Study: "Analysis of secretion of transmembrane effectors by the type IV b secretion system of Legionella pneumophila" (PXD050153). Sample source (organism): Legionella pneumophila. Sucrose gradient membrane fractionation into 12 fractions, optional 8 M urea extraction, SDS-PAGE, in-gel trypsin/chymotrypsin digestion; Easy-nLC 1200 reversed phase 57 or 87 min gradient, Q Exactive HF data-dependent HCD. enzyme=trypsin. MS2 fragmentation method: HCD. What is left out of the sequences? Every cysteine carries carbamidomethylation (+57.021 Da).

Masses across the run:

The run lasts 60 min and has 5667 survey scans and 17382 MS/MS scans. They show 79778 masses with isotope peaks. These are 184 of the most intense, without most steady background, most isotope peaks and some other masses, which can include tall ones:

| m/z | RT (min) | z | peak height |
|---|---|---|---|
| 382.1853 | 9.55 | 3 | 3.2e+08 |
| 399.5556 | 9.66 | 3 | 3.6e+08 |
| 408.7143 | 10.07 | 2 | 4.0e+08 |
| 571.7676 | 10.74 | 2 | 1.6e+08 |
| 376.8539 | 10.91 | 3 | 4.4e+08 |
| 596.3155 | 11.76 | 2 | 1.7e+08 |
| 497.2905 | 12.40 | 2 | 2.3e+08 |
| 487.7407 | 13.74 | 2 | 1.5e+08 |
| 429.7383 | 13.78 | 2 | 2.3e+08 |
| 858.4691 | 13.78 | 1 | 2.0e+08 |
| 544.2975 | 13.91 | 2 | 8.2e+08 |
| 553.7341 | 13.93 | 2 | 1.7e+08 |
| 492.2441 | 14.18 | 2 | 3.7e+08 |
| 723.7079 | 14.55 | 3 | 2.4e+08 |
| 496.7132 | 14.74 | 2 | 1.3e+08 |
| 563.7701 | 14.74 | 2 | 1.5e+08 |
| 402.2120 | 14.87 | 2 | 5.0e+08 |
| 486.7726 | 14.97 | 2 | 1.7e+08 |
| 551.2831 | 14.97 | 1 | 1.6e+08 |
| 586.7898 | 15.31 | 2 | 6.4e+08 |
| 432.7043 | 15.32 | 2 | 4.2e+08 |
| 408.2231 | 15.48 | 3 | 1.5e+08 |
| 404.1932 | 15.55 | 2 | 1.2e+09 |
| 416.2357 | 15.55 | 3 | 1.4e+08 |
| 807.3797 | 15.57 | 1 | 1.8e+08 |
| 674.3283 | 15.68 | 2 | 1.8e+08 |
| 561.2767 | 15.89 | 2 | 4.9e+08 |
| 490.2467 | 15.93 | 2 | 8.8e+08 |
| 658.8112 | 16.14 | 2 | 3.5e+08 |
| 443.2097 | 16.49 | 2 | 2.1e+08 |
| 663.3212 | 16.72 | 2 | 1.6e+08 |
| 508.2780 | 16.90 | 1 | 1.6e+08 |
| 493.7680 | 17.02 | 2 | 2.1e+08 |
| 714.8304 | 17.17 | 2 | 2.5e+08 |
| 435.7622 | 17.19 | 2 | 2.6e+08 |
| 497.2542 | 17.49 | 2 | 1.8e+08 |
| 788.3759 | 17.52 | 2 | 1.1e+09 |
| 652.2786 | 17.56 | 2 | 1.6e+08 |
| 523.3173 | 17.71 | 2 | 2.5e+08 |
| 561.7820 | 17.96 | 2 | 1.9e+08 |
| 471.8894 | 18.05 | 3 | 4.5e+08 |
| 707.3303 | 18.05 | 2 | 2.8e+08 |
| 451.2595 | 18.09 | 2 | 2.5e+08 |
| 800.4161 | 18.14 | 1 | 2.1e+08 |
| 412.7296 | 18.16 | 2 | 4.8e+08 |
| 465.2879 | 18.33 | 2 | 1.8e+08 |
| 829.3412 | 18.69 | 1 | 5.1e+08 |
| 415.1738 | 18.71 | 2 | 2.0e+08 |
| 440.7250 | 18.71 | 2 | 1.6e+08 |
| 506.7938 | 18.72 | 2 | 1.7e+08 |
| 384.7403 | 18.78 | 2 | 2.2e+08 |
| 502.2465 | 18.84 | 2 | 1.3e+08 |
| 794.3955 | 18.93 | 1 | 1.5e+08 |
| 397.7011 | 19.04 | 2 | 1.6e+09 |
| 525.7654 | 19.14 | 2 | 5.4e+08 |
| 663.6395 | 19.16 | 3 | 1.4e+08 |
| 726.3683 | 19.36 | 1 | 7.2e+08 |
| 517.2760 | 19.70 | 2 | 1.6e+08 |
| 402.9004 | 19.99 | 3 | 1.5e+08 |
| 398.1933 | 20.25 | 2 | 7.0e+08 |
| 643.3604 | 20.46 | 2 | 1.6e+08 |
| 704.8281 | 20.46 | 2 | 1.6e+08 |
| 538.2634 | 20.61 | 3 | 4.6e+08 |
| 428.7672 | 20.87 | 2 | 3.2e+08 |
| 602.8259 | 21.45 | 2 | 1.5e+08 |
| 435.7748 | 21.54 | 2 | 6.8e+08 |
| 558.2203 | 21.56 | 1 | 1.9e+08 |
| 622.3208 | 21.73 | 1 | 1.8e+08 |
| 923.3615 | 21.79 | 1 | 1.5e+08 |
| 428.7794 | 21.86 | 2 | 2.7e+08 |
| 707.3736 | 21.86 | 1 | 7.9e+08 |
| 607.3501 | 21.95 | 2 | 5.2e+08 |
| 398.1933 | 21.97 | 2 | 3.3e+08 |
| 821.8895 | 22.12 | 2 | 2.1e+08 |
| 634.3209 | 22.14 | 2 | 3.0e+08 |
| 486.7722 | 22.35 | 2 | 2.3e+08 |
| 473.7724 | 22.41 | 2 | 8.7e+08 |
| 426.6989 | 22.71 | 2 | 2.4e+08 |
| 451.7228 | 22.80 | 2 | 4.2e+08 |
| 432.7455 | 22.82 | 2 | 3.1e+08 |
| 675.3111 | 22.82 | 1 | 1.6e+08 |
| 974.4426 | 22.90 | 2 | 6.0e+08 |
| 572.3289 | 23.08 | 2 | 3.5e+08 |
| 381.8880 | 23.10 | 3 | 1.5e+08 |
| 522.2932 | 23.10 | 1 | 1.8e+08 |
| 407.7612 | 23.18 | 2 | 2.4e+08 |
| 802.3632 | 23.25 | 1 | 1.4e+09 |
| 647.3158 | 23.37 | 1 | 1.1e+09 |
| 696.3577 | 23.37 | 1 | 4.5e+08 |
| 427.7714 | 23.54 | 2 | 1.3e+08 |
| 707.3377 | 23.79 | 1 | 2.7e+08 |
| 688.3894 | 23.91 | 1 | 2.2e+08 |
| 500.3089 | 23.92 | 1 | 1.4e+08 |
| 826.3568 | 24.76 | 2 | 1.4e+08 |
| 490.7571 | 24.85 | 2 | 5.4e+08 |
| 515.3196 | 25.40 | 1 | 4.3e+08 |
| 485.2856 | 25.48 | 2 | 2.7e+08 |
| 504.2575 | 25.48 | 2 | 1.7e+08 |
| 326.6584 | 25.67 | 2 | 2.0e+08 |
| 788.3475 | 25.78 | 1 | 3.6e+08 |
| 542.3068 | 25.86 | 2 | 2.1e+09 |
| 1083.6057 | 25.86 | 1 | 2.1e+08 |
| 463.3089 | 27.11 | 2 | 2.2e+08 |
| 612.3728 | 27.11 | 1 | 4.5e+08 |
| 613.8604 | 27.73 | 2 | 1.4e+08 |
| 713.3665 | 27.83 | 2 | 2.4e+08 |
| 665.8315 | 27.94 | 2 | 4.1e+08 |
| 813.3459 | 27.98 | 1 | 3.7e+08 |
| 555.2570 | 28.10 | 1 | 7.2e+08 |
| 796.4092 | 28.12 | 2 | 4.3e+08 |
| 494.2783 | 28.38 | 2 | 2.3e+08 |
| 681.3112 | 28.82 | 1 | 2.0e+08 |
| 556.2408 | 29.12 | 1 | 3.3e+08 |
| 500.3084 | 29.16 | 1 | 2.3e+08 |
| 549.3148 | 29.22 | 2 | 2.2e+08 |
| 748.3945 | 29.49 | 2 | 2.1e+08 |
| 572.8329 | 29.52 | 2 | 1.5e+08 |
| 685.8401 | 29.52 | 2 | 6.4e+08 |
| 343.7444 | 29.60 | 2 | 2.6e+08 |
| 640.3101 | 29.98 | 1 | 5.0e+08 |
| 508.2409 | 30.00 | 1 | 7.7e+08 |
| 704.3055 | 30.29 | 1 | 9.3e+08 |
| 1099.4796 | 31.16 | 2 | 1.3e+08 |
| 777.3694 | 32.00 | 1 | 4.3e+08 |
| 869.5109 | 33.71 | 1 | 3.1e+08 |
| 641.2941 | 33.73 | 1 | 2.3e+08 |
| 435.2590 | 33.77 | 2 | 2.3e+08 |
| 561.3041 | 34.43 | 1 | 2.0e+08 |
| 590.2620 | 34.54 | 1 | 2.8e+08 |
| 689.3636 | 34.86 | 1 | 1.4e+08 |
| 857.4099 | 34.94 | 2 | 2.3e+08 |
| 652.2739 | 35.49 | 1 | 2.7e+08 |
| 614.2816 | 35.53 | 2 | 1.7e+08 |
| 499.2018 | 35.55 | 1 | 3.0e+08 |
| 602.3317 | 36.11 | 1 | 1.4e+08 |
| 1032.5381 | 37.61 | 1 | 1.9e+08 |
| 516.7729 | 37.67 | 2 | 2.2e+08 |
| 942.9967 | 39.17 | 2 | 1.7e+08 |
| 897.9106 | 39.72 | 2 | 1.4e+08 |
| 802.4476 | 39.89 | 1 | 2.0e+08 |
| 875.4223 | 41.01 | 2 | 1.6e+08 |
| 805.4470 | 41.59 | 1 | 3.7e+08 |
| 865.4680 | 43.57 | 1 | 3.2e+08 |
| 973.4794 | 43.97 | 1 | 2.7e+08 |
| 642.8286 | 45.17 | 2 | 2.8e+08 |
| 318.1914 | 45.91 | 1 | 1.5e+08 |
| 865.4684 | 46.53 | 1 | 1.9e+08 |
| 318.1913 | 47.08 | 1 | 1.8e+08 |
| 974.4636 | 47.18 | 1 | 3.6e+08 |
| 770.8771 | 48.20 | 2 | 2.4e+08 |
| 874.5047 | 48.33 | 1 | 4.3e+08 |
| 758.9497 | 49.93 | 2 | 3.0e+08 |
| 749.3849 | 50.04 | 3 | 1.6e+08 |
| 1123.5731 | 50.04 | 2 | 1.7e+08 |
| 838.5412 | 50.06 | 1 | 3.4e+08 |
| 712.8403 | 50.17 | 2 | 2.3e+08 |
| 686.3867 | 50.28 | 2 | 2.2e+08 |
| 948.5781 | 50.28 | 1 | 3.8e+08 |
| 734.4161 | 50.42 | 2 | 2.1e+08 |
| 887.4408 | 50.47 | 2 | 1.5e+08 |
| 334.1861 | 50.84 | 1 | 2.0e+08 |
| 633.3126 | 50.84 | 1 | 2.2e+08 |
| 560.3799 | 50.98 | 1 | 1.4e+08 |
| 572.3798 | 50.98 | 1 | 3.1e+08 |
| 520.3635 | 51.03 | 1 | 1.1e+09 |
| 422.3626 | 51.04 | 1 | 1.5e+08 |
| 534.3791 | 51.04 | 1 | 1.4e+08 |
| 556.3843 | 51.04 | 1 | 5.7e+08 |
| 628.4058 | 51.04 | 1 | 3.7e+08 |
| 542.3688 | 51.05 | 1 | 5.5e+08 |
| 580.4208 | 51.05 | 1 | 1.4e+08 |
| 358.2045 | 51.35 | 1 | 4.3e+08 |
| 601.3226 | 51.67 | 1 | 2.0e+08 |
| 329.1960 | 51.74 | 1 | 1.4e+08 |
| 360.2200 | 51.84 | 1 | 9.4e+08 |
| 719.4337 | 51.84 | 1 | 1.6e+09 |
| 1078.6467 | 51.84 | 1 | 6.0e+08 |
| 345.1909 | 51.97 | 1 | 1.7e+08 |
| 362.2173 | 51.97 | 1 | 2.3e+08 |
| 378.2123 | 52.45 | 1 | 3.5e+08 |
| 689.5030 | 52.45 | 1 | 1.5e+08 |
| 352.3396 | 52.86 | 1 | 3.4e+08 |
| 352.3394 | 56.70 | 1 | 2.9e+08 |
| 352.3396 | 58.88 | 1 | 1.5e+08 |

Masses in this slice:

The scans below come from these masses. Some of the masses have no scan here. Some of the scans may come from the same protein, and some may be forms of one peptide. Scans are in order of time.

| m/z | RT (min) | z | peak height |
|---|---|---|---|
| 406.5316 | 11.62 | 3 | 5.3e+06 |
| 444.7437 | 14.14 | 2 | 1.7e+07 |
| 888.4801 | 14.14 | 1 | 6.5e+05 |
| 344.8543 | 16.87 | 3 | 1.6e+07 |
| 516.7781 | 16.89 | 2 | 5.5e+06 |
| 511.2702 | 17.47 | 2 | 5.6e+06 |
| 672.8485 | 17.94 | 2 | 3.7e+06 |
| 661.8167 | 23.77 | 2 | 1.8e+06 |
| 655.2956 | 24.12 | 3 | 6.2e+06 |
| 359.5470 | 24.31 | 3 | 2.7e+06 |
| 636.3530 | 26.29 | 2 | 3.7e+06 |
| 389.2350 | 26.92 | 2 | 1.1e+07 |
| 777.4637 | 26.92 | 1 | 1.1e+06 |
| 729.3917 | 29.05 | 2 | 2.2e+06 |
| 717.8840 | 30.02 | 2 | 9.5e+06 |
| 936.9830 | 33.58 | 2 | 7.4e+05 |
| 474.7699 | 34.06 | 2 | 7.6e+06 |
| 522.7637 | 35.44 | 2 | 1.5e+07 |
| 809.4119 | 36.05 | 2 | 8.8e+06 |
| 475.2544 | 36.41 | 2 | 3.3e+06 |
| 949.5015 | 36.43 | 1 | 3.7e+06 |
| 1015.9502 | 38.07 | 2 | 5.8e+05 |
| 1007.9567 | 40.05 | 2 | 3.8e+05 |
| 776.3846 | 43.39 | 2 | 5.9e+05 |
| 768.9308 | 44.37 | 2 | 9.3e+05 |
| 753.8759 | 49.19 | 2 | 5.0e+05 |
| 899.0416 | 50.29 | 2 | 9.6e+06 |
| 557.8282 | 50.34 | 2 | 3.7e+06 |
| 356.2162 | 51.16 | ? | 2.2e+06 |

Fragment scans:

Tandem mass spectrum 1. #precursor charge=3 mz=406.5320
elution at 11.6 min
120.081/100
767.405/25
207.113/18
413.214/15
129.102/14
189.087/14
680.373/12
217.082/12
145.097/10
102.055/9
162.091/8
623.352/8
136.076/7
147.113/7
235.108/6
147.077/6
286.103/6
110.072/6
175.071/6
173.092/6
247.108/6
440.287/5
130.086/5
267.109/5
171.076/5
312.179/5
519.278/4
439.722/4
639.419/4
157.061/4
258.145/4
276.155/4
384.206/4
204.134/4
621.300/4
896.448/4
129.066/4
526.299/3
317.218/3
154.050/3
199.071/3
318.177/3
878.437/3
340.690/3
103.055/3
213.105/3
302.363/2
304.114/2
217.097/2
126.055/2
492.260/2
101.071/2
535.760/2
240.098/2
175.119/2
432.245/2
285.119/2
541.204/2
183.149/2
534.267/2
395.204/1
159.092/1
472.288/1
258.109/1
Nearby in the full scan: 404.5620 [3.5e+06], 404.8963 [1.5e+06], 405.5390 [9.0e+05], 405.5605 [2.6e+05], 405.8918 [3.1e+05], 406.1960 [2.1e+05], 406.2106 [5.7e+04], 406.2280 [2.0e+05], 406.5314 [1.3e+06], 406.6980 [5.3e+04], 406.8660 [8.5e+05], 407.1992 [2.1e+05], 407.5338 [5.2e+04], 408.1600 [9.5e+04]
Possible identities:
* FSSESGPIHEK (0.99)
From: Alpha-2-macroglobulin (JBJ86_02540, A0AAN5T038)
Assigned peaks:
  120.081 imm(F)
  767.405 y(7)
  207.113 y(3)^2
  413.214 y(3)
  129.102 y(1)-H2O
  189.087 SE-CO internal
  680.373 y(6)
  217.082 SE internal
  102.055 imm(E)
  623.352 y(5)
  147.113 y(1)
  235.108 b(2)
  147.077 SS-CO internal
  286.103 SSE-H2O internal
  110.072 imm(H)
  175.071 SS internal
  130.086 y(1)-NH3
  267.109 HE internal
  312.179 y(5)^2
  439.722 y(8)-H2O^2
  157.061 SS-H2O internal
  258.145 y(2)-H2O
  276.155 y(2)
  384.206 y(7)^2
  896.448 y(8)
  526.299 y(4)
  199.071 SE-H2O internal
  878.437 y(8)-H2O
  340.690 y(6)^2
  304.114 SSE internal
  217.097 b(2)-H2O
  535.760 y(10)^2
  395.204 y(3)-H2O

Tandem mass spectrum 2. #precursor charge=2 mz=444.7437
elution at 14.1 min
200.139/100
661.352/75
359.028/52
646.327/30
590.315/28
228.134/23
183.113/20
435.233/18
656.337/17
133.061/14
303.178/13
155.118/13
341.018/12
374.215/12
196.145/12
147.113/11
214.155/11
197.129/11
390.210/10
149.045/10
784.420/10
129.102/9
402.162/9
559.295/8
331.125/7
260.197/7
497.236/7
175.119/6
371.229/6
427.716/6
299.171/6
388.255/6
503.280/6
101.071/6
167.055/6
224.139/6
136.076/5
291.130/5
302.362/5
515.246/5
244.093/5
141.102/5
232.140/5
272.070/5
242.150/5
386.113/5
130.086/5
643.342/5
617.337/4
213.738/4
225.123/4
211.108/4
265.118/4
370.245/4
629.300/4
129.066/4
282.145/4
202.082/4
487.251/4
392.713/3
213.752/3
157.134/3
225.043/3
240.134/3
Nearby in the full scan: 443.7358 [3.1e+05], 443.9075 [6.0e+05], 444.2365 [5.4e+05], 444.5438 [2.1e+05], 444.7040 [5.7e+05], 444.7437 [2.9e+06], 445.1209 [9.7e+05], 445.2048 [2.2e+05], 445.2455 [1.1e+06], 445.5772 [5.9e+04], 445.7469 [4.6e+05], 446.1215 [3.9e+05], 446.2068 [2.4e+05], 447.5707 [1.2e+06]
Possible identities:
* NLASDQLK (0.99)
From: DotO (dotO, O54567)
Assigned peaks:
  200.139 a(2)
  661.352 y(6)
  590.315 y(5)
  228.134 b(2)
  147.113 y(1)
  214.155 QL-CO internal
  129.102 y(1)-H2O
  402.162 ASDQ internal
  331.125 SDQ internal
  260.197 y(2)
  371.229 y(3)-NH3
  299.171 b(3)
  388.255 y(3)
  503.280 y(4)
  101.071 imm(Q)
  244.093 DQ internal
  242.150 QL internal
  130.086 y(1)-NH3
  643.342 y(6)-H2O
  211.108 b(2)-NH3
  370.245 y(3)-H2O
  282.145 b(3)-NH3

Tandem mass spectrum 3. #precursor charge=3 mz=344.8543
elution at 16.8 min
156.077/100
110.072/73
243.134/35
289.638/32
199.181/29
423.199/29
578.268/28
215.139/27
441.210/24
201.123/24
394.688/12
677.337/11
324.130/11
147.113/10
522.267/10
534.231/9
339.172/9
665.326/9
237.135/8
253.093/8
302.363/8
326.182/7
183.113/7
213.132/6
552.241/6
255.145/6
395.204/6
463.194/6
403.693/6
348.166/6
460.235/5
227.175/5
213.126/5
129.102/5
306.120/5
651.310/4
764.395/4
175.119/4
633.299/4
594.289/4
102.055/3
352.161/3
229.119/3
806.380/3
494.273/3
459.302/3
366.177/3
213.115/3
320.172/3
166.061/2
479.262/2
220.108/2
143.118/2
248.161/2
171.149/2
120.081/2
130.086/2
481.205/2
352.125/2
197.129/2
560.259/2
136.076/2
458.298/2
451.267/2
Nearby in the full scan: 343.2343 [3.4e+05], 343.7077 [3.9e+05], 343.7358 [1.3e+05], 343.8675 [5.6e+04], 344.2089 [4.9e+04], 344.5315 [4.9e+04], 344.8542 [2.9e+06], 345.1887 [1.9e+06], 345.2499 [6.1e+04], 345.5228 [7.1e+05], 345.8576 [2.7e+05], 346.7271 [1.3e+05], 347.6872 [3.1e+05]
Possible identities:
* LLEVHDAVH (0.99)
From: DotO (dotO, O54567)
Assigned peaks:
  156.077 y(1)
  110.072 imm(H)
  243.134 LE internal
  289.638 y(5)^2
  199.181 a(2)
  423.199 y(4)-H2O
  578.268 y(5)
  215.139 LE-CO internal
  441.210 y(4)
  201.123 EV-CO internal
  394.688 y(7)-H2O^2
  677.337 y(6)
  324.130 HDA internal
  339.172 y(6)^2
  237.135 y(2)-H2O
  253.093 HD internal
  326.182 y(3)
  255.145 y(2)
  403.693 y(7)^2
  348.166 EVH-H2O internal
  460.235 y(8)^2
  227.175 b(2)
  102.055 imm(E)
  352.161 VHD internal
  229.119 EV internal
  806.380 y(7)
  366.177 EVH internal
  479.262 LEVH internal
  481.205 EVHD internal
  560.259 y(5)-H2O

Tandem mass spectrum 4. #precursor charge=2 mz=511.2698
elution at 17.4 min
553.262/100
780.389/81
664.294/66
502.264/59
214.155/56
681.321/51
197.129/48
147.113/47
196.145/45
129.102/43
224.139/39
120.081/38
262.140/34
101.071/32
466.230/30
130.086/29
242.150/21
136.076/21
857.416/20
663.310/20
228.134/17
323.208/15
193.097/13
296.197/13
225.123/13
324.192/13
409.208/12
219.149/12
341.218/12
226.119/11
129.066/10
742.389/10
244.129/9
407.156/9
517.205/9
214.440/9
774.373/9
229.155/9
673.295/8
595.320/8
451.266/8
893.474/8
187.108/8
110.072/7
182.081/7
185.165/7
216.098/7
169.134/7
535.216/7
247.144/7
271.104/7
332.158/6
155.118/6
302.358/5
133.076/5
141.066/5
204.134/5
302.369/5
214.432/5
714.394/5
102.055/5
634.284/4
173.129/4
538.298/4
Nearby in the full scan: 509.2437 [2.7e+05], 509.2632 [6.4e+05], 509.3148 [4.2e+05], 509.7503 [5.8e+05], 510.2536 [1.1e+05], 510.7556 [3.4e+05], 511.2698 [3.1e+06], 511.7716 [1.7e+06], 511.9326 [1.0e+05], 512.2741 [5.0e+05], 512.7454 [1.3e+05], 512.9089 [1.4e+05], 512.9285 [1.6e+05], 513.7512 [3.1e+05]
Possible identities:
* QLVQSGFDK (0.99)
From: Alpha-2-macroglobulin (JBJ86_02540, A0AAN5T038)
Assigned peaks:
  553.262 y(5)
  780.389 y(7)
  664.294 y(6)-NH3
  502.264 precursor-H2O^2
  214.155 a(2)
  681.321 y(6)
  147.113 y(1)
  129.102 y(1)-H2O
  224.139 b(2)-H2O
  120.081 imm(F)
  262.140 y(2)
  101.071 a(1)
  466.230 y(4)
  130.086 y(1)-NH3
  242.150 b(2)
  857.416 b(8)-H2O
  663.310 y(6)-H2O
  228.134 VQ internal
  323.208 b(3)-H2O
  225.123 b(2)-NH3
  324.192 b(3)-NH3
  409.208 y(3)
  341.218 b(3)
  742.389 b(7)-H2O
  244.129 y(2)-H2O
  407.156 SGFD internal
  595.320 b(6)-H2O
  451.266 b(4)-H2O
  893.474 y(8)
  216.098 QS internal
  332.158 y(6)-H2O^2
  538.298 b(5)-H2O

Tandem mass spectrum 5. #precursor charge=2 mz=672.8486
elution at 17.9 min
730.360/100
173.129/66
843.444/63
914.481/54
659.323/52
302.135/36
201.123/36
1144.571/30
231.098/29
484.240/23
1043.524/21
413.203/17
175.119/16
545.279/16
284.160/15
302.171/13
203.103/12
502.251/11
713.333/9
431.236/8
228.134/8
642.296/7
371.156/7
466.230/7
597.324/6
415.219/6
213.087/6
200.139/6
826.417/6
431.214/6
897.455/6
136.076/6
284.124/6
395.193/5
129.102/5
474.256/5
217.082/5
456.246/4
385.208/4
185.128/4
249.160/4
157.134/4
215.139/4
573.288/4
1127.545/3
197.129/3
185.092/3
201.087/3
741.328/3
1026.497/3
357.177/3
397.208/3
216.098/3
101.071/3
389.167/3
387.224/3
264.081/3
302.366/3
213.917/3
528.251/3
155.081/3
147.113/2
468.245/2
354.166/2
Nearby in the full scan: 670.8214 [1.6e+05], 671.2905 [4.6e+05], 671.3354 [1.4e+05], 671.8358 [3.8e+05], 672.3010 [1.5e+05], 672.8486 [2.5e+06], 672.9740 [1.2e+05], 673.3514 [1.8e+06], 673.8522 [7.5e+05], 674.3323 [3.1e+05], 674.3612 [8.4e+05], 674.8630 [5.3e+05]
Possible identities:
* SITEALANNQQR (0.99)
From: Alpha-2-macroglobulin (JBJ86_02540, A0AAN5T038)
Assigned peaks:
  730.360 y(6)
  173.129 a(2)
  843.444 y(7)
  914.481 y(8)
  659.323 y(5)
  302.135 TEA internal
  201.123 b(2)
  1144.571 y(10)
  231.098 TE internal
  484.240 b(5)-H2O
  1043.524 y(9)
  413.203 b(4)-H2O
  175.119 y(1)
  545.279 y(4)
  284.160 b(3)-H2O
  302.171 b(3)
  203.103 TE-CO internal
  502.251 b(5)
  713.333 y(6)-NH3
  431.236 y(3)
  642.296 y(5)-NH3
  597.324 b(6)-H2O
  415.219 ITEA internal
  213.087 TE-H2O internal
  826.417 y(7)-NH3
  431.214 b(4)
  897.455 y(8)-NH3
  284.124 TEA-H2O internal
  474.256 a(5)
  385.208 EALA internal
  185.128 AL internal
  157.134 AL-CO internal
  215.139 IT internal
  1127.545 y(10)-NH3
  197.129 IT-H2O internal
  201.087 EA internal
  1026.497 y(9)-NH3
  101.071 imm(Q)
  528.251 y(4)-NH3

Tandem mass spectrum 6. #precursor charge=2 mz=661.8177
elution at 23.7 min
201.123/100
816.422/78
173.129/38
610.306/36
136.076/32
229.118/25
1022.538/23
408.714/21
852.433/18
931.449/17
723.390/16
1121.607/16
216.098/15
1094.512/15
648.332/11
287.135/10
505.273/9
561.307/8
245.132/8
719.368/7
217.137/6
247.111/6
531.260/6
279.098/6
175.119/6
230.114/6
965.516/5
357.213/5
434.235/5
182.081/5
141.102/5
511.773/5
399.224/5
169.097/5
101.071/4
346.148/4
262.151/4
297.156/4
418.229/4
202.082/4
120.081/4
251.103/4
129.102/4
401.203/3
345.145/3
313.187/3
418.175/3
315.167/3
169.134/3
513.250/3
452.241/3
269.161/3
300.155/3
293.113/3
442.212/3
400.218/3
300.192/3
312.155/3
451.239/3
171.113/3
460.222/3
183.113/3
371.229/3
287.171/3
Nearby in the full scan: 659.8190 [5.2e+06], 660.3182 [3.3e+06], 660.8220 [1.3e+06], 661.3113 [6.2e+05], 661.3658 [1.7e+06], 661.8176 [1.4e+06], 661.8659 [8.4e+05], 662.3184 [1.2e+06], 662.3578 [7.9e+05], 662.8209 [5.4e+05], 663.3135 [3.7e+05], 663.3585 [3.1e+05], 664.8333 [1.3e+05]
Possible identities:
* DIYDPAE[Methyl]ATASR (0.90)
From: DotO (dotO, O54567)
Assigned peaks:
  201.123 a(2)
  816.422 y(8)
  136.076 imm(Y)
  229.118 b(2)
  408.714 y(8)^2
  931.449 y(9)
  1094.512 y(10)
  648.332 y(6)
  505.273 y(5)
  719.368 y(7)
  279.098 YD internal
  175.119 y(1)
  434.235 y(4)
  141.102 PA-CO internal
  169.097 PA internal
  262.151 y(2)
  251.103 YD-CO internal
  312.155 PAE[Methyl] internal

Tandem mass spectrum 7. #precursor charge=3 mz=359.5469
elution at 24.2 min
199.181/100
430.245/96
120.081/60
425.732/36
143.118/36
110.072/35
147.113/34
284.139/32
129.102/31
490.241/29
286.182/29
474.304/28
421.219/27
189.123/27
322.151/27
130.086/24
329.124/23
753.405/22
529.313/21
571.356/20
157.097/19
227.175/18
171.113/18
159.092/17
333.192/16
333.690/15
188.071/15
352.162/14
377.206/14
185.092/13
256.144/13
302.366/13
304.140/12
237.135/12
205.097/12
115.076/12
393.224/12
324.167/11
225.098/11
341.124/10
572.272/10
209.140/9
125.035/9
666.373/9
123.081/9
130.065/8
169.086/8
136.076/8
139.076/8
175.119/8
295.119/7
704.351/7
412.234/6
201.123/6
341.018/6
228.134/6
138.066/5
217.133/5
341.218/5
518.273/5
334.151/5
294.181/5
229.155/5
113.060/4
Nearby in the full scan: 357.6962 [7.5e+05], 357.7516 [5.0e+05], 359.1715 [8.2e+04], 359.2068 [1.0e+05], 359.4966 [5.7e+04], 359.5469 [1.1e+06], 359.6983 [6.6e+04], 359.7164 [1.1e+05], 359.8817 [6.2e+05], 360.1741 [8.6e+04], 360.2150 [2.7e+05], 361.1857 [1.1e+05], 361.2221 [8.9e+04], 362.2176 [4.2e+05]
Possible identities:
* ILPSHVPWK (0.99)
From: DotO (dotO, O54567)
Assigned peaks:
  199.181 a(2)
  430.245 y(3)
  425.732 y(7)^2
  110.072 imm(H)
  147.113 y(1)
  129.102 y(1)-H2O
  421.219 PSHV internal
  322.151 PSH internal
  130.086 y(1)-NH3
  753.405 y(6)
  529.313 y(4)
  227.175 b(2)
  159.092 imm(W)
  333.192 y(2)
  333.690 y(5)^2
  377.206 y(6)^2
  304.140 PSH-H2O internal
  324.167 SHV internal
  666.373 y(5)
  704.351 PSHVPW internal
  412.234 y(3)-H2O
  518.273 PSHVP internal

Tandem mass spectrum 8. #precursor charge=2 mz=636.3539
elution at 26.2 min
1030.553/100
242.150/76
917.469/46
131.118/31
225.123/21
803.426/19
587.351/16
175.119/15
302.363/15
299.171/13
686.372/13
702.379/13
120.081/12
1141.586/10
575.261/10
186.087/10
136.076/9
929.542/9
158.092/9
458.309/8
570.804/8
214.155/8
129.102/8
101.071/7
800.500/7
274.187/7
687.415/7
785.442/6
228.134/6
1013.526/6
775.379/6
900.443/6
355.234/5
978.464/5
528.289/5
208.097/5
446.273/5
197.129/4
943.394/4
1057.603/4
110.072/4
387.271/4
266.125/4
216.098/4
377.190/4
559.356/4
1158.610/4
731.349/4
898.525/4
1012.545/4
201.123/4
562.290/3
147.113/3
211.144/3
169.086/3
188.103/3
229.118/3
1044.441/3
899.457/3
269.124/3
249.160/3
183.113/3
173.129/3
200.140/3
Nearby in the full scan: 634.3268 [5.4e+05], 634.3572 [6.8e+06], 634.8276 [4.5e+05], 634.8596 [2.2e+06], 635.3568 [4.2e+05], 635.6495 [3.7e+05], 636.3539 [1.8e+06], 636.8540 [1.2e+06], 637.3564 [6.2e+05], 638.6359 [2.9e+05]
Possible identities:
* IQLNTDEAIVR (0.99)
From: DotO (dotO, O54567)
Assigned peaks:
  1030.553 y(9)
  242.150 b(2)
  917.469 y(8)
  225.123 b(2)-NH3
  803.426 y(7)
  587.351 y(5)
  175.119 y(1)
  702.379 y(6)
  1141.586 y(10)-NH3
  158.092 y(1)-NH3
  458.309 y(4)
  570.804 y(10)-H2O^2
  214.155 a(2)
  101.071 imm(Q)
  274.187 y(2)
  228.134 LN internal
  1013.526 y(9)-NH3
  900.443 y(8)-NH3
  355.234 b(3)
  387.271 y(3)
  216.098 NT internal
  1158.610 y(10)
  1012.545 y(9)-H2O
  188.103 NT-CO internal
  899.457 y(8)-H2O
  200.140 LN-CO internal

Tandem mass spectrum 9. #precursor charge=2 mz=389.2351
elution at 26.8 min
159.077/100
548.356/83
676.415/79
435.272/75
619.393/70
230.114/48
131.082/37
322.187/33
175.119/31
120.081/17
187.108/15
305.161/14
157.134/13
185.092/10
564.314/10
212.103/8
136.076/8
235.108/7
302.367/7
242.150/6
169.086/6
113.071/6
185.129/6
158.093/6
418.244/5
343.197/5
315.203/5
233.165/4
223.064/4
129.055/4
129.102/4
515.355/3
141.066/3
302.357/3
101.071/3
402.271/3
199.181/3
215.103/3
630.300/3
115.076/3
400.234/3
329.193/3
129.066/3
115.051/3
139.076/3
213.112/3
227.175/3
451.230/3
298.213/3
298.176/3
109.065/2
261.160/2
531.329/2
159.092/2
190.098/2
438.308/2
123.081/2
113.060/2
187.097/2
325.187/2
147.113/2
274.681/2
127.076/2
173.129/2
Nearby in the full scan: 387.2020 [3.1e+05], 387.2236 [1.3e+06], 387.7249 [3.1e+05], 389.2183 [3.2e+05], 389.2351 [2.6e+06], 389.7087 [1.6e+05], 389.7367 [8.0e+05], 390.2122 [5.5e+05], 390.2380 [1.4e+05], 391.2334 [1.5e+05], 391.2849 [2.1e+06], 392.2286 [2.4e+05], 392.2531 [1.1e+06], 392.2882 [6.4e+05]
Possible identities:
* TGALLFR (0.99)
From: DotO (dotO, O54567)
Assigned peaks:
  159.077 b(2)
  548.356 y(4)
  676.415 y(6)
  435.272 y(3)
  619.393 y(5)
  230.114 b(3)
  131.082 a(2)
  322.187 y(2)
  175.119 y(1)
  120.081 imm(F)
  305.161 y(2)-NH3
  157.134 AL-CO internal
  212.103 b(3)-H2O
  242.150 GAL internal
  185.129 AL internal
  158.093 y(1)-NH3
  418.244 y(3)-NH3
  343.197 b(4)
  315.203 a(4)
  233.165 LF-CO internal
  141.066 b(2)-H2O
  101.071 GA-CO internal
  199.181 LL-CO internal
  129.066 GA internal
  227.175 LL internal
  298.213 ALL internal
  261.160 LF internal
  531.329 y(4)-NH3
  325.187 b(4)-H2O
  274.681 y(4)^2

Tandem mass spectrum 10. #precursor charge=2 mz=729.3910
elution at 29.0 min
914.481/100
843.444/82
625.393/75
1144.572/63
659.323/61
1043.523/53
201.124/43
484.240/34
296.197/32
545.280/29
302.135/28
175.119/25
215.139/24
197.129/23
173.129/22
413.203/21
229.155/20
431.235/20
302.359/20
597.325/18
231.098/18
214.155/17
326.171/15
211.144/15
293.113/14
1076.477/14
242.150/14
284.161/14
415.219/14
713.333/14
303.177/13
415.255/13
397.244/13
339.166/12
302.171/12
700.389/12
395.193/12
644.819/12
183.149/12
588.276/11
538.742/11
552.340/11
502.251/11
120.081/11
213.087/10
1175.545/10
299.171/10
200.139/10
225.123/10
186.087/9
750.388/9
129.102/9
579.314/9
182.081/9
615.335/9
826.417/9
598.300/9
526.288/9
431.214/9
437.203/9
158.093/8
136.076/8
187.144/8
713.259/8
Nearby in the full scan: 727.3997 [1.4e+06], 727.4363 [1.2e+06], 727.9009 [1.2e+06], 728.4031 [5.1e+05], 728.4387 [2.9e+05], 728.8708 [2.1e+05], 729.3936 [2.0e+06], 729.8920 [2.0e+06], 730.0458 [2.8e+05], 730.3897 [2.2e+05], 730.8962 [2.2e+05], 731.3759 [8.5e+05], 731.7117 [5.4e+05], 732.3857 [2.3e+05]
Relative to scan 5, this peptide measures about 113.08 Da heavier. Shared peaks include scan 5's y(1), y(3), y(4), y(5), y(7), y(8), y(9) and y(10). Shifted by that mass: scan 5's b(3) to 415.255 (b(4) here), b(5) to 615.335 (b(6) here).
Possible identities:
* LSITEALANNQQR (0.99)
From: Alpha-2-macroglobulin (JBJ86_02540, A0AAN5T038)
Assigned peaks:
  914.481 y(8)
  843.444 y(7)
  1144.572 y(10)
  659.323 y(5)
  1043.523 y(9)
  201.124 b(2)
  296.197 b(3)-H2O
  545.280 y(4)
  302.135 TEA internal
  175.119 y(1)
  215.139 IT internal
  197.129 IT-H2O internal
  173.129 a(2)
  431.235 y(3)
  597.325 b(6)-H2O
  231.098 TE internal
  284.161 SIT-H2O internal
  415.219 ITEA internal
  713.333 y(6)-NH3
  303.177 y(2)
  415.255 b(4)
  397.244 b(4)-H2O
  302.171 SIT internal
  213.087 TE-H2O internal
  299.171 LAN internal
  186.087 AN internal
  615.335 b(6)
  826.417 y(7)-NH3
  526.288 b(5)-H2O
  431.214 SITE internal
  158.093 y(1)-NH3
  187.144 IT-CO internal

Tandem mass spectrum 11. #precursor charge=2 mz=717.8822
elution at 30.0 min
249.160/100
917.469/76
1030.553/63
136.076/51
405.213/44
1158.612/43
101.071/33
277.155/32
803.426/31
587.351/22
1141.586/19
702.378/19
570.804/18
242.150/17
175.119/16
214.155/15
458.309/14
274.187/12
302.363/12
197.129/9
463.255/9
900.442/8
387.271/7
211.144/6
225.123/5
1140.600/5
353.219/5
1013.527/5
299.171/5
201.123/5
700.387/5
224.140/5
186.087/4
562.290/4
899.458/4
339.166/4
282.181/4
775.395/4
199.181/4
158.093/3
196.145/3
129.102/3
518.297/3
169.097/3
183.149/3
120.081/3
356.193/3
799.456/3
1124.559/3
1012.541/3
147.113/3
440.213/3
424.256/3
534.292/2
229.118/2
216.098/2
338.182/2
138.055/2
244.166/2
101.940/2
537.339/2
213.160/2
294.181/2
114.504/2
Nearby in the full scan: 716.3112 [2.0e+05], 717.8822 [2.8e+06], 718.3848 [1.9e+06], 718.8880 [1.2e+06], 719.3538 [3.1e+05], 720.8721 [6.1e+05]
Compared with scan 8, this peptide measures about 163.06 Da heavier. Shared peaks include that scan's y(3), y(4), y(5), y(6), y(7), y(8), y(9) and y(10). Shifted by that mass: scan 8's b(2) to 405.213 (b(3) here), b(3) to 518.297 (b(4) here).
Possible identities:
* YIQLNTDEAIVR (0.99)
From: DotO (dotO, O54567)
Assigned peaks:
  249.160 a(2)
  917.469 y(8)
  1030.553 y(9)
  136.076 imm(Y)
  405.213 b(3)
  1158.612 y(10)
  101.071 imm(Q)
  277.155 b(2)
  803.426 y(7)
  587.351 y(5)
  1141.586 y(10)-NH3
  702.378 y(6)
  570.804 y(10)-H2O^2
  242.150 IQ internal
  175.119 y(1)
  214.155 IQ-CO internal
  458.309 y(4)
  274.187 y(2)
  900.442 y(8)-NH3
  387.271 y(3)
  1140.600 y(10)-H2O
  1013.527 y(9)-NH3
  899.458 y(8)-H2O
  158.093 y(1)-NH3
  518.297 b(4)
  356.193 QLN internal
  1012.541 y(9)-H2O
  216.098 NT internal
  213.160 IV internal

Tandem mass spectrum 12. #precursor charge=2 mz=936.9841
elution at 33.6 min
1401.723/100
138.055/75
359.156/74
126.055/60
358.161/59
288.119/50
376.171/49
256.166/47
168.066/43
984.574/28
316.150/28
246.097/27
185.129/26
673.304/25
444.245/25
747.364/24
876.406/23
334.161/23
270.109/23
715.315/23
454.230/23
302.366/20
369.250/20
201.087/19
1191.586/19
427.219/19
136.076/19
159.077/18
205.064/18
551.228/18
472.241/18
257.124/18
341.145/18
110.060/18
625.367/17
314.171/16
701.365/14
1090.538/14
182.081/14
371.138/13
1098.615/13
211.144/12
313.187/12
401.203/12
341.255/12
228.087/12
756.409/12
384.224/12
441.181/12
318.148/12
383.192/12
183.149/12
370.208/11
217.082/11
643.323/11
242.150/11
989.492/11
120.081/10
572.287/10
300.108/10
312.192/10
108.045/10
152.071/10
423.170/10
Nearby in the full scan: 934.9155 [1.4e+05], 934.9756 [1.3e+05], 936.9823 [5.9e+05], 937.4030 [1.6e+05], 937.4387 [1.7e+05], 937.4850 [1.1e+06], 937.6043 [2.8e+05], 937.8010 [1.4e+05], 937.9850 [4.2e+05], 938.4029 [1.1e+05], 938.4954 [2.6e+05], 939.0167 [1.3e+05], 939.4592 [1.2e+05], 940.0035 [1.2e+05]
Possible identities:
* ASEALPLTTIEGSAAEANK (0.99)
From: Class I SAM-dependent methyltransferase (iraA, Q9RDX0)
Assigned peaks:
  1401.723 y(14)
  359.156 b(4)
  288.119 b(3)
  444.245 a(5)
  747.364 y(8)
  876.406 y(9)
  270.109 b(3)-H2O
  454.230 b(5)-H2O
  1191.586 y(12)
  159.077 b(2)
  472.241 b(5)
  341.145 b(4)-H2O
  314.171 EAL internal
  701.365 y(14)^2
  1090.538 y(11)
  401.203 SEAL internal
  989.492 y(10)
  312.192 PLT internal

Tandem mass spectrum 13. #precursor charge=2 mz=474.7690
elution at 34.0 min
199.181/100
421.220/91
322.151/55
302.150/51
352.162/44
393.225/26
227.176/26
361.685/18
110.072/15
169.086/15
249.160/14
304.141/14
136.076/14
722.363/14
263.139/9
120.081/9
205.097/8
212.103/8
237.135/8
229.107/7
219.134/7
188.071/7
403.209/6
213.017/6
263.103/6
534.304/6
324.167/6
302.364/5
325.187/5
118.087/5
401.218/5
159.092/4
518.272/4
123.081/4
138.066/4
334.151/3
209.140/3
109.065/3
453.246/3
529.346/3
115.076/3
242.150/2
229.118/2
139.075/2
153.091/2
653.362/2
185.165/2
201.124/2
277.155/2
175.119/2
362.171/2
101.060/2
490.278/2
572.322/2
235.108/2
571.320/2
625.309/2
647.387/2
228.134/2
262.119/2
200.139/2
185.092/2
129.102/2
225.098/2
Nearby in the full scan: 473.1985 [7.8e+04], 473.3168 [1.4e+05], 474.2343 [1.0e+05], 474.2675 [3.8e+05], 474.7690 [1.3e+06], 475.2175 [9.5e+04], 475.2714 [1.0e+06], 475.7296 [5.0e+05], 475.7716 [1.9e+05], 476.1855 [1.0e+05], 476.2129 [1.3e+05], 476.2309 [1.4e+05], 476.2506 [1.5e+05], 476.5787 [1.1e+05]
Compared with scan 7, the neutral mass is about 128.10 Da lighter. Recurring here: scan 7's b(2). Moved by the same mass, divided by the ion's charge: scan 7's y(2) to 205.097 (y(1) here), y(3) to 302.150 (y(2) here), y(4) to 401.218 (y(3) here), y(6) to 625.309 (y(5) here), y(7)^2 to 361.685 (y(6)^2 here).
Possible identities:
* ILPSHVPW (0.95)
From: DotO (dotO, O54567)
Assigned peaks:
  199.181 a(2)
  421.220 PSHV internal
  322.151 PSH internal
  302.150 y(2)
  227.176 b(2)
  361.685 y(6)^2
  110.072 imm(H)
  304.141 PSH-H2O internal
  722.363 y(6)
  205.097 y(1)
  324.167 SHV internal
  401.218 y(3)
  159.092 imm(W)
  518.272 PSHVP internal
  625.309 y(5)
  647.387 b(6)

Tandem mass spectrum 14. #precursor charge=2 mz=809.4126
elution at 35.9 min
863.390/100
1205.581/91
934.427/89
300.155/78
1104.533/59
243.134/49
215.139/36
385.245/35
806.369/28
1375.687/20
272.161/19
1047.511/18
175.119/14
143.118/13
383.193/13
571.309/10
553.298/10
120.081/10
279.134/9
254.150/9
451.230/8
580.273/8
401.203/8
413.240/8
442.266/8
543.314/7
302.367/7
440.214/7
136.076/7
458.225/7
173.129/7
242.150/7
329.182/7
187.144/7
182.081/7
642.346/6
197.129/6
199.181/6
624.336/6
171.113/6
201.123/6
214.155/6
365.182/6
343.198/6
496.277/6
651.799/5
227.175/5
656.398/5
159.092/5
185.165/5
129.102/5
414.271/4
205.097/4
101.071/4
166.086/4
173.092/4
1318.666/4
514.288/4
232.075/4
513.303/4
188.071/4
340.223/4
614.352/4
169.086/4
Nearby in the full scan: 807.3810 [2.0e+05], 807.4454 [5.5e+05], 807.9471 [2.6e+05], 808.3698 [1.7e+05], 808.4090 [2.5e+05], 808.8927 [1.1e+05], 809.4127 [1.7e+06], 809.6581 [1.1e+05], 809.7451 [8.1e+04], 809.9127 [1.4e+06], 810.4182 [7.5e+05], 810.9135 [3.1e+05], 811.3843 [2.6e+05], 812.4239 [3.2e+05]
Possible identities:
* IEGITGLAGPEEFER (0.99)
From: DotO (dotO, O54567)
Assigned peaks:
  863.390 y(7)
  1205.581 y(11)
  934.427 y(8)
  300.155 b(3)
  1104.533 y(10)
  243.134 b(2)
  215.139 a(2)
  385.245 a(4)
  806.369 y(6)
  1375.687 y(13)
  272.161 a(3)
  1047.511 y(9)
  175.119 y(1)
  143.118 GI-CO internal
  571.309 b(6)
  553.298 b(6)-H2O
  120.081 imm(F)
  451.230 y(3)
  580.273 y(4)
  401.203 EGIT internal
  413.240 b(4)
  543.314 a(6)
  242.150 GLA internal
  329.182 GITG internal
  171.113 GI internal
  343.198 TGLA internal
  496.277 b(5)-H2O
  1318.666 y(12)
  514.288 b(5)

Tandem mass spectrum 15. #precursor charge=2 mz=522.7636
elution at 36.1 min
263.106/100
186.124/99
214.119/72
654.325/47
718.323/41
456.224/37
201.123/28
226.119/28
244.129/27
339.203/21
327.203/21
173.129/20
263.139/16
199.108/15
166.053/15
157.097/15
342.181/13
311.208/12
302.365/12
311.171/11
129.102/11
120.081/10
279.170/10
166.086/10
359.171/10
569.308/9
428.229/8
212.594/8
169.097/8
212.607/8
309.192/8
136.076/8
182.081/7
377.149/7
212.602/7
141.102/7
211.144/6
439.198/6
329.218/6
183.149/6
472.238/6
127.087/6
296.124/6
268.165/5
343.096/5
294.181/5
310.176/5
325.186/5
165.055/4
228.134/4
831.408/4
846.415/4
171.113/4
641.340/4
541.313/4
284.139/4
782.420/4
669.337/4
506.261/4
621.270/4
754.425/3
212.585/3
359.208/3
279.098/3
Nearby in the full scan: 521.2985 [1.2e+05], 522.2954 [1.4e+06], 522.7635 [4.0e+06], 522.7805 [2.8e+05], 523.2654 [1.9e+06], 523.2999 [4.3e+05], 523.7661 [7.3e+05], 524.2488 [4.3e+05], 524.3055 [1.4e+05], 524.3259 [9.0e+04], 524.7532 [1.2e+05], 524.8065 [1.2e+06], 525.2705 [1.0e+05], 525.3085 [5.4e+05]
Possible identities:
* TPDGKPWPF (0.55)
* something else (0.45)
From: DotO (dotO, O54567), if the peptide is right
Assigned peaks:
  263.139 y(2)
  199.108 b(2)
  120.081 imm(F)
  166.086 y(1)
  472.238 y(8)^2
  296.124 b(3)-H2O
  846.415 y(7)
  171.113 a(2)

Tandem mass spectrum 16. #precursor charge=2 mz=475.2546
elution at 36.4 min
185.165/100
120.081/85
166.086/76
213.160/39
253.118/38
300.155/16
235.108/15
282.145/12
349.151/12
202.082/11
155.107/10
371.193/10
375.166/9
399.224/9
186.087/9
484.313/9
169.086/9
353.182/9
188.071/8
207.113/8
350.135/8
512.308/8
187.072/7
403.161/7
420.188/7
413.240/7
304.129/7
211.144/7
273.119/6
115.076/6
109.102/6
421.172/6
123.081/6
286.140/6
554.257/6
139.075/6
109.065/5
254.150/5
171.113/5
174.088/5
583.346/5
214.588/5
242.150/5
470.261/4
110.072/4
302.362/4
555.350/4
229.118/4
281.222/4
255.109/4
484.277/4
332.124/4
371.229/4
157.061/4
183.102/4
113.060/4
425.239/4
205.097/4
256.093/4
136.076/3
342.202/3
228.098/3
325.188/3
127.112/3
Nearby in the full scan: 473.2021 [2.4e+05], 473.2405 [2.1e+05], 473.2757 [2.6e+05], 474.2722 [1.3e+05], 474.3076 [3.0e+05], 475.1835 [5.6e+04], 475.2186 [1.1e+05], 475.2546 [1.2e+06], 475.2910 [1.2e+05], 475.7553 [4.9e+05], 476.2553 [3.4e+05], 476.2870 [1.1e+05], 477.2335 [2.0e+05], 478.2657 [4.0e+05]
Possible identities:
* LVEGLANSF (0.99)
From: DotO (dotO, O54567)
Assigned peaks:
  185.165 a(2)
  120.081 imm(F)
  166.086 y(1)
  213.160 b(2)
  253.118 y(2)
  300.155 EGL internal
  235.108 y(2)-H2O
  282.145 EGL-H2O internal
  349.151 y(3)-H2O
  202.082 NS internal
  371.193 EGLA internal
  399.224 b(4)
  186.087 AN internal
  484.313 a(5)
  350.135 y(3)-NH3
  512.308 b(5)
  187.072 EG internal
  420.188 y(4)-H2O
  273.119 ANS internal
  421.172 y(4)-NH3
  286.140 VEG internal
  171.113 GL internal
  174.088 NS-CO internal
  583.346 b(6)
  242.150 GLA internal
  555.350 a(6)
  229.118 VE internal
  255.109 ANS-H2O internal
  371.229 a(4)
  342.202 b(3)

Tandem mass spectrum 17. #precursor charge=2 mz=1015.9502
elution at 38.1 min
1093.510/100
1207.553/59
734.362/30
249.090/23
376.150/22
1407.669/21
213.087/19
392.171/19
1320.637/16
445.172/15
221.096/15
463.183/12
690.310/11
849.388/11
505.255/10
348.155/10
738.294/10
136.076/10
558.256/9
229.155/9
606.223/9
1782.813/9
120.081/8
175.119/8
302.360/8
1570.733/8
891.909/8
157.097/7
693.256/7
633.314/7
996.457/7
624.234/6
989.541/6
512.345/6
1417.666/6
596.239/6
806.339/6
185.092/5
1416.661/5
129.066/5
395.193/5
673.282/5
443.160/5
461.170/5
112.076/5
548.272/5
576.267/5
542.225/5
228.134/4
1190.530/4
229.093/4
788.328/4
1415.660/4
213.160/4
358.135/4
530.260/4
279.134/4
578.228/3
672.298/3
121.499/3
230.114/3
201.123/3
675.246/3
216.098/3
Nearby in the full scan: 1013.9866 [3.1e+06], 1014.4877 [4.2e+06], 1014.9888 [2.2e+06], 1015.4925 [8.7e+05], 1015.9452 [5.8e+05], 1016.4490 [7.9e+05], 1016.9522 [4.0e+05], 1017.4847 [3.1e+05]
Possible identities:
* M[Oxidation]TPDYSINPFDTQLGCR (0.99)
From: DotO (dotO, O54567)
Assigned peaks:
  1093.510 y(9)
  1207.553 y(10)
  734.362 y(6)
  249.090 b(2)
  376.150 PDY internal
  1407.669 y(12)
  213.087 PD internal
  392.171 y(3)
  1320.637 y(11)
  221.096 a(2)
  463.183 PDYS internal
  690.310 PDYSIN internal
  849.388 y(7)
  505.255 y(4)
  136.076 imm(Y)
  606.223 b(5)-H2O
  1782.813 y(15)
  120.081 imm(F)
  175.119 y(1)
  1570.733 y(13)
  891.909 y(15)^2
  693.256 b(6)-H2O
  633.314 y(5)
  996.457 y(8)
  624.234 b(5)
  596.239 a(5)
  806.339 b(7)-H2O
  185.092 b(2)-CH4SO
  443.160 b(4)-H2O
  461.170 b(4)
  576.267 PDYSI internal
  228.134 IN internal
  1190.530 y(10)-NH3
  230.114 TQ internal
  201.123 SI internal

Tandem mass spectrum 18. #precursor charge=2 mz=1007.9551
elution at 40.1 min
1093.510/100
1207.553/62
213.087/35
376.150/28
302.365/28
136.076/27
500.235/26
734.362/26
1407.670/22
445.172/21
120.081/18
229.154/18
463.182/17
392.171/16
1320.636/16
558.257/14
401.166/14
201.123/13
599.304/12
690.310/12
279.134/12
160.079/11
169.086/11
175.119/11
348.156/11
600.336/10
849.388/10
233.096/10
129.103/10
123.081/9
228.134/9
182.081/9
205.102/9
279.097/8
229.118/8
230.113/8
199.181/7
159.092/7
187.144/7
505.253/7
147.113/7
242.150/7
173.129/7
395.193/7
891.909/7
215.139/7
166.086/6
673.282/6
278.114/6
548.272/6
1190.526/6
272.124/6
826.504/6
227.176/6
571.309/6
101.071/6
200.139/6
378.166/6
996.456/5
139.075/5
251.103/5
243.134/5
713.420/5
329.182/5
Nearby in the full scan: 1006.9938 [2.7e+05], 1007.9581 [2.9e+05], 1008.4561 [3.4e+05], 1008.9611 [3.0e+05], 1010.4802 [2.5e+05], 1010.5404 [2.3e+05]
Relative to scan 17, this peptide measures about 15.99 Da lighter. Recurring here: that scan's y(6), y(7), y(8), y(9), y(10), y(11), y(12) and y(15)^2. Shifted by that mass: scan 17's b(2) to 233.096, b(4) to 445.172.
Possible identities:
* MTPDYSINPFDTQLGCR (0.99)
From: DotO (dotO, O54567)
Assigned peaks:
  1093.510 y(9)
  1207.553 y(10)
  213.087 PD internal
  376.150 PDY internal
  136.076 imm(Y)
  734.362 y(6)
  1407.670 y(12)
  445.172 b(4)
  120.081 imm(F)
  463.182 PDYS internal
  392.171 y(3)
  1320.636 y(11)
  201.123 SI internal
  690.310 PDYSIN internal
  175.119 y(1)
  849.388 y(7)
  233.096 b(2)
  228.134 IN internal
  205.102 a(2)
  279.097 DY internal
  230.113 TQ internal
  505.253 y(4)
  242.150 QL internal
  173.129 SI-CO internal
  891.909 y(15)^2
  1190.526 y(10)-NH3
  101.071 imm(Q)
  200.139 IN-CO internal
  996.456 y(8)
  251.103 YS internal

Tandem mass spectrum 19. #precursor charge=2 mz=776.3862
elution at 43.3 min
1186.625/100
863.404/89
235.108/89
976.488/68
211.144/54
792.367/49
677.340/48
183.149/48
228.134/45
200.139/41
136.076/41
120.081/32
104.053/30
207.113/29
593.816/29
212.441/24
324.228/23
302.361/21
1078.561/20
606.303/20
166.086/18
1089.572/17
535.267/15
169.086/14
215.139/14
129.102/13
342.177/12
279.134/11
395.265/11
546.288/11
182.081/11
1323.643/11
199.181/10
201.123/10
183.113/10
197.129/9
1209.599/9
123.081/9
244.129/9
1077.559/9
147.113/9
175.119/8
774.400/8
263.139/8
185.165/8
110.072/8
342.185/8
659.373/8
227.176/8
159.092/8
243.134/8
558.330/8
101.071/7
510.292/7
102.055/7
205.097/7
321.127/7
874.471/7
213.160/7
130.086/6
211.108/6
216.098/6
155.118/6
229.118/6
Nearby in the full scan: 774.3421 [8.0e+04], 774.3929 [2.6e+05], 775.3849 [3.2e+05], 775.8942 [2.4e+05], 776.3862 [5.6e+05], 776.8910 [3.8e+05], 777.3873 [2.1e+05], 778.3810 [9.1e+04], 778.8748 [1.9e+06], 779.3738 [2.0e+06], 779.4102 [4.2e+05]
Possible identities:
* YAMPLLADAASICR (0.99)
From: DotO (dotO, O54567)
Assigned peaks:
  1186.625 y(11)
  863.404 y(8)
  235.108 b(2)
  976.488 y(9)
  211.144 PL internal
  792.367 y(7)
  677.340 y(6)
  183.149 PL-CO internal
  136.076 imm(Y)
  104.053 imm(M)
  207.113 a(2)
  593.816 y(11)^2
  324.228 PLL internal
  606.303 y(5)
  1089.572 y(10)
  535.267 y(4)
  395.265 PLLA internal
  199.181 LL-CO internal
  201.123 SI internal
  183.113 SI-H2O internal
  175.119 y(1)
  342.185 MPL internal
  227.176 LL internal
  510.292 PLLAD internal

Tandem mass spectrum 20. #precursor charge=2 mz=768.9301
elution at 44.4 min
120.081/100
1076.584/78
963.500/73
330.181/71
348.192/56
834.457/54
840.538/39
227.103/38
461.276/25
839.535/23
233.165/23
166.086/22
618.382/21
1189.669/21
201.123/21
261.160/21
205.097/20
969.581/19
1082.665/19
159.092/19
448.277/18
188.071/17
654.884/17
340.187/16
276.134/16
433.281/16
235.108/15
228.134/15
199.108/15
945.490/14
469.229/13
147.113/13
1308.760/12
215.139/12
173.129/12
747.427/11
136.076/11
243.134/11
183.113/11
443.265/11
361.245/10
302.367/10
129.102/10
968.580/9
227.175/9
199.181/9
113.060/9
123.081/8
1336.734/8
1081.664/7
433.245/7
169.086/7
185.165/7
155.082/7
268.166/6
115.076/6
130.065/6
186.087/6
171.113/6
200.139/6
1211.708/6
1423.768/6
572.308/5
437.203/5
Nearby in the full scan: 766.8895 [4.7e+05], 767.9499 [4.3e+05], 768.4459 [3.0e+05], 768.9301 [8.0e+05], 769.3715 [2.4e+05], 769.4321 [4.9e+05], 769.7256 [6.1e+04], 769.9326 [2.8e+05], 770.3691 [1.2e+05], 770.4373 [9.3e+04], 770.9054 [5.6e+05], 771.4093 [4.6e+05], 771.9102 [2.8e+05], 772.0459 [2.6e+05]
Possible identities:
* ISFLLESEGLSTIK (0.99)
From: DotO (dotO, O54567)
Assigned peaks:
  120.081 imm(F)
  1076.584 y(10)
  963.500 y(9)
  330.181 b(3)-H2O
  348.192 b(3)
  834.457 y(8)
  461.276 b(4)
  233.165 FL-CO internal
  618.382 y(6)
  1189.669 y(11)
  201.123 b(2)
  261.160 FL internal
  448.277 y(4)
  433.281 a(4)
  235.108 SF internal
  945.490 y(9)-H2O
  147.113 y(1)
  215.139 TI internal
  173.129 a(2)
  747.427 y(7)
  243.134 LE internal
  183.113 b(2)-H2O
  443.265 b(4)-H2O
  361.245 y(3)
  129.102 y(1)-H2O
  227.175 LL internal
  199.181 LL-CO internal
  1336.734 y(12)
  171.113 GL internal
  1423.768 y(13)

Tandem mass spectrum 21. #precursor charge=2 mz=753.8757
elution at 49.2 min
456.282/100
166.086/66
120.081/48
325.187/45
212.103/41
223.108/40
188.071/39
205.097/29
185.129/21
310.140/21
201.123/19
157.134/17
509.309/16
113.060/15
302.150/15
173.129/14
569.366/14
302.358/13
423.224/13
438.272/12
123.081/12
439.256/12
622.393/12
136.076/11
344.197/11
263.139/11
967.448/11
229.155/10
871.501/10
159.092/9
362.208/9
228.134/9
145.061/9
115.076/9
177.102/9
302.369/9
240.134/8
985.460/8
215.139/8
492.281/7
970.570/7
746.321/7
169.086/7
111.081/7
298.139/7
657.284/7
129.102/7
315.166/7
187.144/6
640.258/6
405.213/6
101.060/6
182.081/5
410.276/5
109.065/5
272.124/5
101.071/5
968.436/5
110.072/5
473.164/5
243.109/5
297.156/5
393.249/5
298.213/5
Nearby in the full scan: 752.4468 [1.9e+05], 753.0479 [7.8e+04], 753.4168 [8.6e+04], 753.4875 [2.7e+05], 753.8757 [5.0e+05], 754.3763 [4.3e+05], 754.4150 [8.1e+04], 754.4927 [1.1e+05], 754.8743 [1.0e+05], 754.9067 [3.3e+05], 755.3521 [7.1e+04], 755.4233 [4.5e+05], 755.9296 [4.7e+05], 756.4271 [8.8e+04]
Possible identities:
* AINNDEINTVLSGF (0.99)
From: Alpha-2-macroglobulin (JBJ86_02540, A0AAN5T038)
Assigned peaks:
  166.086 y(1)
  120.081 imm(F)
  223.108 y(2)
  205.097 y(2)-H2O
  185.129 b(2)
  310.140 y(3)
  157.134 a(2)
  423.224 y(4)
  967.448 b(9)-H2O
  985.460 b(9)
  657.284 b(6)
  315.166 NTV internal
  640.258 b(6)-NH3
  405.213 y(4)-H2O
  968.436 b(9)-NH3
  473.164 NNDE internal
  297.156 NTV-H2O internal

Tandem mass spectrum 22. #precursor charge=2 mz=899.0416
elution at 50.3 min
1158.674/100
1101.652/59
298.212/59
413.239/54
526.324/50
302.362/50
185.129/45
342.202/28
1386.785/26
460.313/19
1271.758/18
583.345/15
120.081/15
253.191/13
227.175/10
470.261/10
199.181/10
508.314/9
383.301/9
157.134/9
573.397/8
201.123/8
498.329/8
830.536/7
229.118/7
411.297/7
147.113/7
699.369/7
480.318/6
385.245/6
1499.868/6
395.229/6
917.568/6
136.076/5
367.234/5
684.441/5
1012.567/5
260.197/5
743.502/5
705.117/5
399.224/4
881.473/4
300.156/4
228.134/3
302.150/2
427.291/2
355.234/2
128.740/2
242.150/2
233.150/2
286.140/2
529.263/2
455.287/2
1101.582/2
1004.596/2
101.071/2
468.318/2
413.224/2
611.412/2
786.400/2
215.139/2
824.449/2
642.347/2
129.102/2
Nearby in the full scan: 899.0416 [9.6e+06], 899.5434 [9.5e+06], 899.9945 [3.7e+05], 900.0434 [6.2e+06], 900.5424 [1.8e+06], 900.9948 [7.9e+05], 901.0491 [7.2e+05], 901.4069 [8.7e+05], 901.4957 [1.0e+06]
Possible identities:
* IAIIDIGPSSSGLISLLK (0.99)
From: DotO (dotO, O54567)
Assigned peaks:
  1158.674 y(12)
  1101.652 y(11)
  298.212 b(3)
  413.239 AIID internal
  526.324 b(5)
  185.129 b(2)
  342.202 IID internal
  1386.785 y(14)
  460.313 y(4)
  1271.758 y(13)
  227.175 II internal
  199.181 II-CO internal
  508.314 b(5)-H2O
  383.301 a(4)
  157.134 a(2)
  573.397 y(5)
  201.123 IS internal
  498.329 a(5)
  830.536 y(8)
  229.118 ID internal
  411.297 b(4)
  147.113 y(1)
  1499.868 y(15)
  917.568 y(9)
  260.197 y(2)
  743.502 y(7)
  399.224 IDIG internal
  427.291 LISL internal
  286.140 DIG internal
  529.263 PSSSGL internal
  455.287 IIDI internal
  1004.596 y(10)
  129.102 y(1)-H2O

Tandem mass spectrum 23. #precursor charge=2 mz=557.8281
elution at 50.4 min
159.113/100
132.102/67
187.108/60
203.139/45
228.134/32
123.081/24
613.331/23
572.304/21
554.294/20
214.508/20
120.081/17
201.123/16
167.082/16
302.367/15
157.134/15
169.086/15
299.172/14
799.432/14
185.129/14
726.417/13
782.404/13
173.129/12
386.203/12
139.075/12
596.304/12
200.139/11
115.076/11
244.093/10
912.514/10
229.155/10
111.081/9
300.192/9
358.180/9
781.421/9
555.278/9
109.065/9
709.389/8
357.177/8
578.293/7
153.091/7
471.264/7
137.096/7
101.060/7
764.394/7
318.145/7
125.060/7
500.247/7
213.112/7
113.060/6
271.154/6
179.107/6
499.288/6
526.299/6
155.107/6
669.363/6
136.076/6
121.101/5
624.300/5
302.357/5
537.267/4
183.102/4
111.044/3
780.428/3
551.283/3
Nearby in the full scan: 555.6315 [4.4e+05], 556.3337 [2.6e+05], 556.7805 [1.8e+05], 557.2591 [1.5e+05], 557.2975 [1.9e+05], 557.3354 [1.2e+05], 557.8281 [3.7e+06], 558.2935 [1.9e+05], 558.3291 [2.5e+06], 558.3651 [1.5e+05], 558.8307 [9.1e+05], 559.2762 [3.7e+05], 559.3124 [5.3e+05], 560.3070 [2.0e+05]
Possible identities:
* SVLSNALNLAL (0.99)
From: DotO (dotO, O54567)
Assigned peaks:
  159.113 a(2)
  132.102 y(1)
  187.108 b(2)
  203.139 y(2)
  228.134 LN internal
  572.304 b(6)
  554.294 b(6)-H2O
  201.123 LS internal
  299.172 NAL internal
  799.432 b(8)
  185.129 y(2)-H2O
  782.404 b(8)-NH3
  173.129 LS-CO internal
  386.203 LSNA internal
  200.139 LN-CO internal
  912.514 b(9)
  300.192 b(3)
  781.421 b(8)-H2O
  555.278 b(6)-NH3

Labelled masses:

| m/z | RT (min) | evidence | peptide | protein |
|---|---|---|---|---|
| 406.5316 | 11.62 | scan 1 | FSSESGPIHEK | Alpha-2-macroglobulin (A0AAN5T038) |
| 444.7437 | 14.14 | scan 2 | NLASDQLK | dotO |
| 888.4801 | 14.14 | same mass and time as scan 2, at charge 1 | NLASDQLK | dotO |
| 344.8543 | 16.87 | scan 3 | LLEVHDAVH | dotO |
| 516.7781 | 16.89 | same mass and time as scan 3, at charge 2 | LLEVHDAVH | dotO |
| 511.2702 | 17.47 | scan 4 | QLVQSGFDK | Alpha-2-macroglobulin (A0AAN5T038) |
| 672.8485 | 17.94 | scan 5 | SITEALANNQQR | Alpha-2-macroglobulin (A0AAN5T038) |
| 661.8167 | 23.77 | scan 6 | DIYDPAE[Methyl]ATASR | dotO |
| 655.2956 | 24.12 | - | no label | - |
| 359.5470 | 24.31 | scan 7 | ILPSHVPWK | dotO |
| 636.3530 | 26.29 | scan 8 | IQLNTDEAIVR | dotO |
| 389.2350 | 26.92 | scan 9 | TGALLFR | dotO |
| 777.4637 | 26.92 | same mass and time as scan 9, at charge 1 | TGALLFR | dotO |
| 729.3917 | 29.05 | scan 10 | LSITEALANNQQR | Alpha-2-macroglobulin (A0AAN5T038) |
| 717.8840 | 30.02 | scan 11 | YIQLNTDEAIVR | dotO |
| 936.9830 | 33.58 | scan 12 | ASEALPLTTIEGSAAEANK | iraA |
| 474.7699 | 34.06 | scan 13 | ILPSHVPW | dotO |
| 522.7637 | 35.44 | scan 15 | TPDGKPWPF (uncertain) | dotO, if the peptide is right |
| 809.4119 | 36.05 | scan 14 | IEGITGLAGPEEFER | dotO |
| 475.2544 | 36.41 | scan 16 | LVEGLANSF | dotO |
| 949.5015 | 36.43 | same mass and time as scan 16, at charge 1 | LVEGLANSF | dotO |
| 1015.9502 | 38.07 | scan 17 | M[Oxidation]TPDYSINPFDTQLGCR | dotO |
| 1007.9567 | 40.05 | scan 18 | MTPDYSINPFDTQLGCR | dotO |
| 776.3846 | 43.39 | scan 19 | YAMPLLADAASICR | dotO |
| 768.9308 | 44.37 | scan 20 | ISFLLESEGLSTIK | dotO |
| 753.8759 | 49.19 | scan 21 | AINNDEINTVLSGF | Alpha-2-macroglobulin (A0AAN5T038) |
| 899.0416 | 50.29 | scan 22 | IAIIDIGPSSSGLISLLK | dotO |
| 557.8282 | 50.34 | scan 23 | SVLSNALNLAL | dotO |
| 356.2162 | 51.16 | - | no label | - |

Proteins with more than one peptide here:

- Scans 1, 4, 5, 10 and 21: 5 peptides of Alpha-2-macroglobulin (JBJ86_02540, A0AAN5T038). These scans cover residues 1495-1505, 1695-1708, 1728-1740 and 1774-1782 of its 1921 residues.
- Scans 2, 3, 6, 7, 8, 9, 11, 13, 14, 16, 17, 18, 19, 20, 22 and 23: 15 peptides of DotO (dotO, O54567). These scans cover residues 55-78, 106-117, 152-159, 214-222, 312-334, 362-373, 458-464, 496-506, 518-535, 553-569 and 670-683 of its 1009 residues. Scan 15 may belong here too.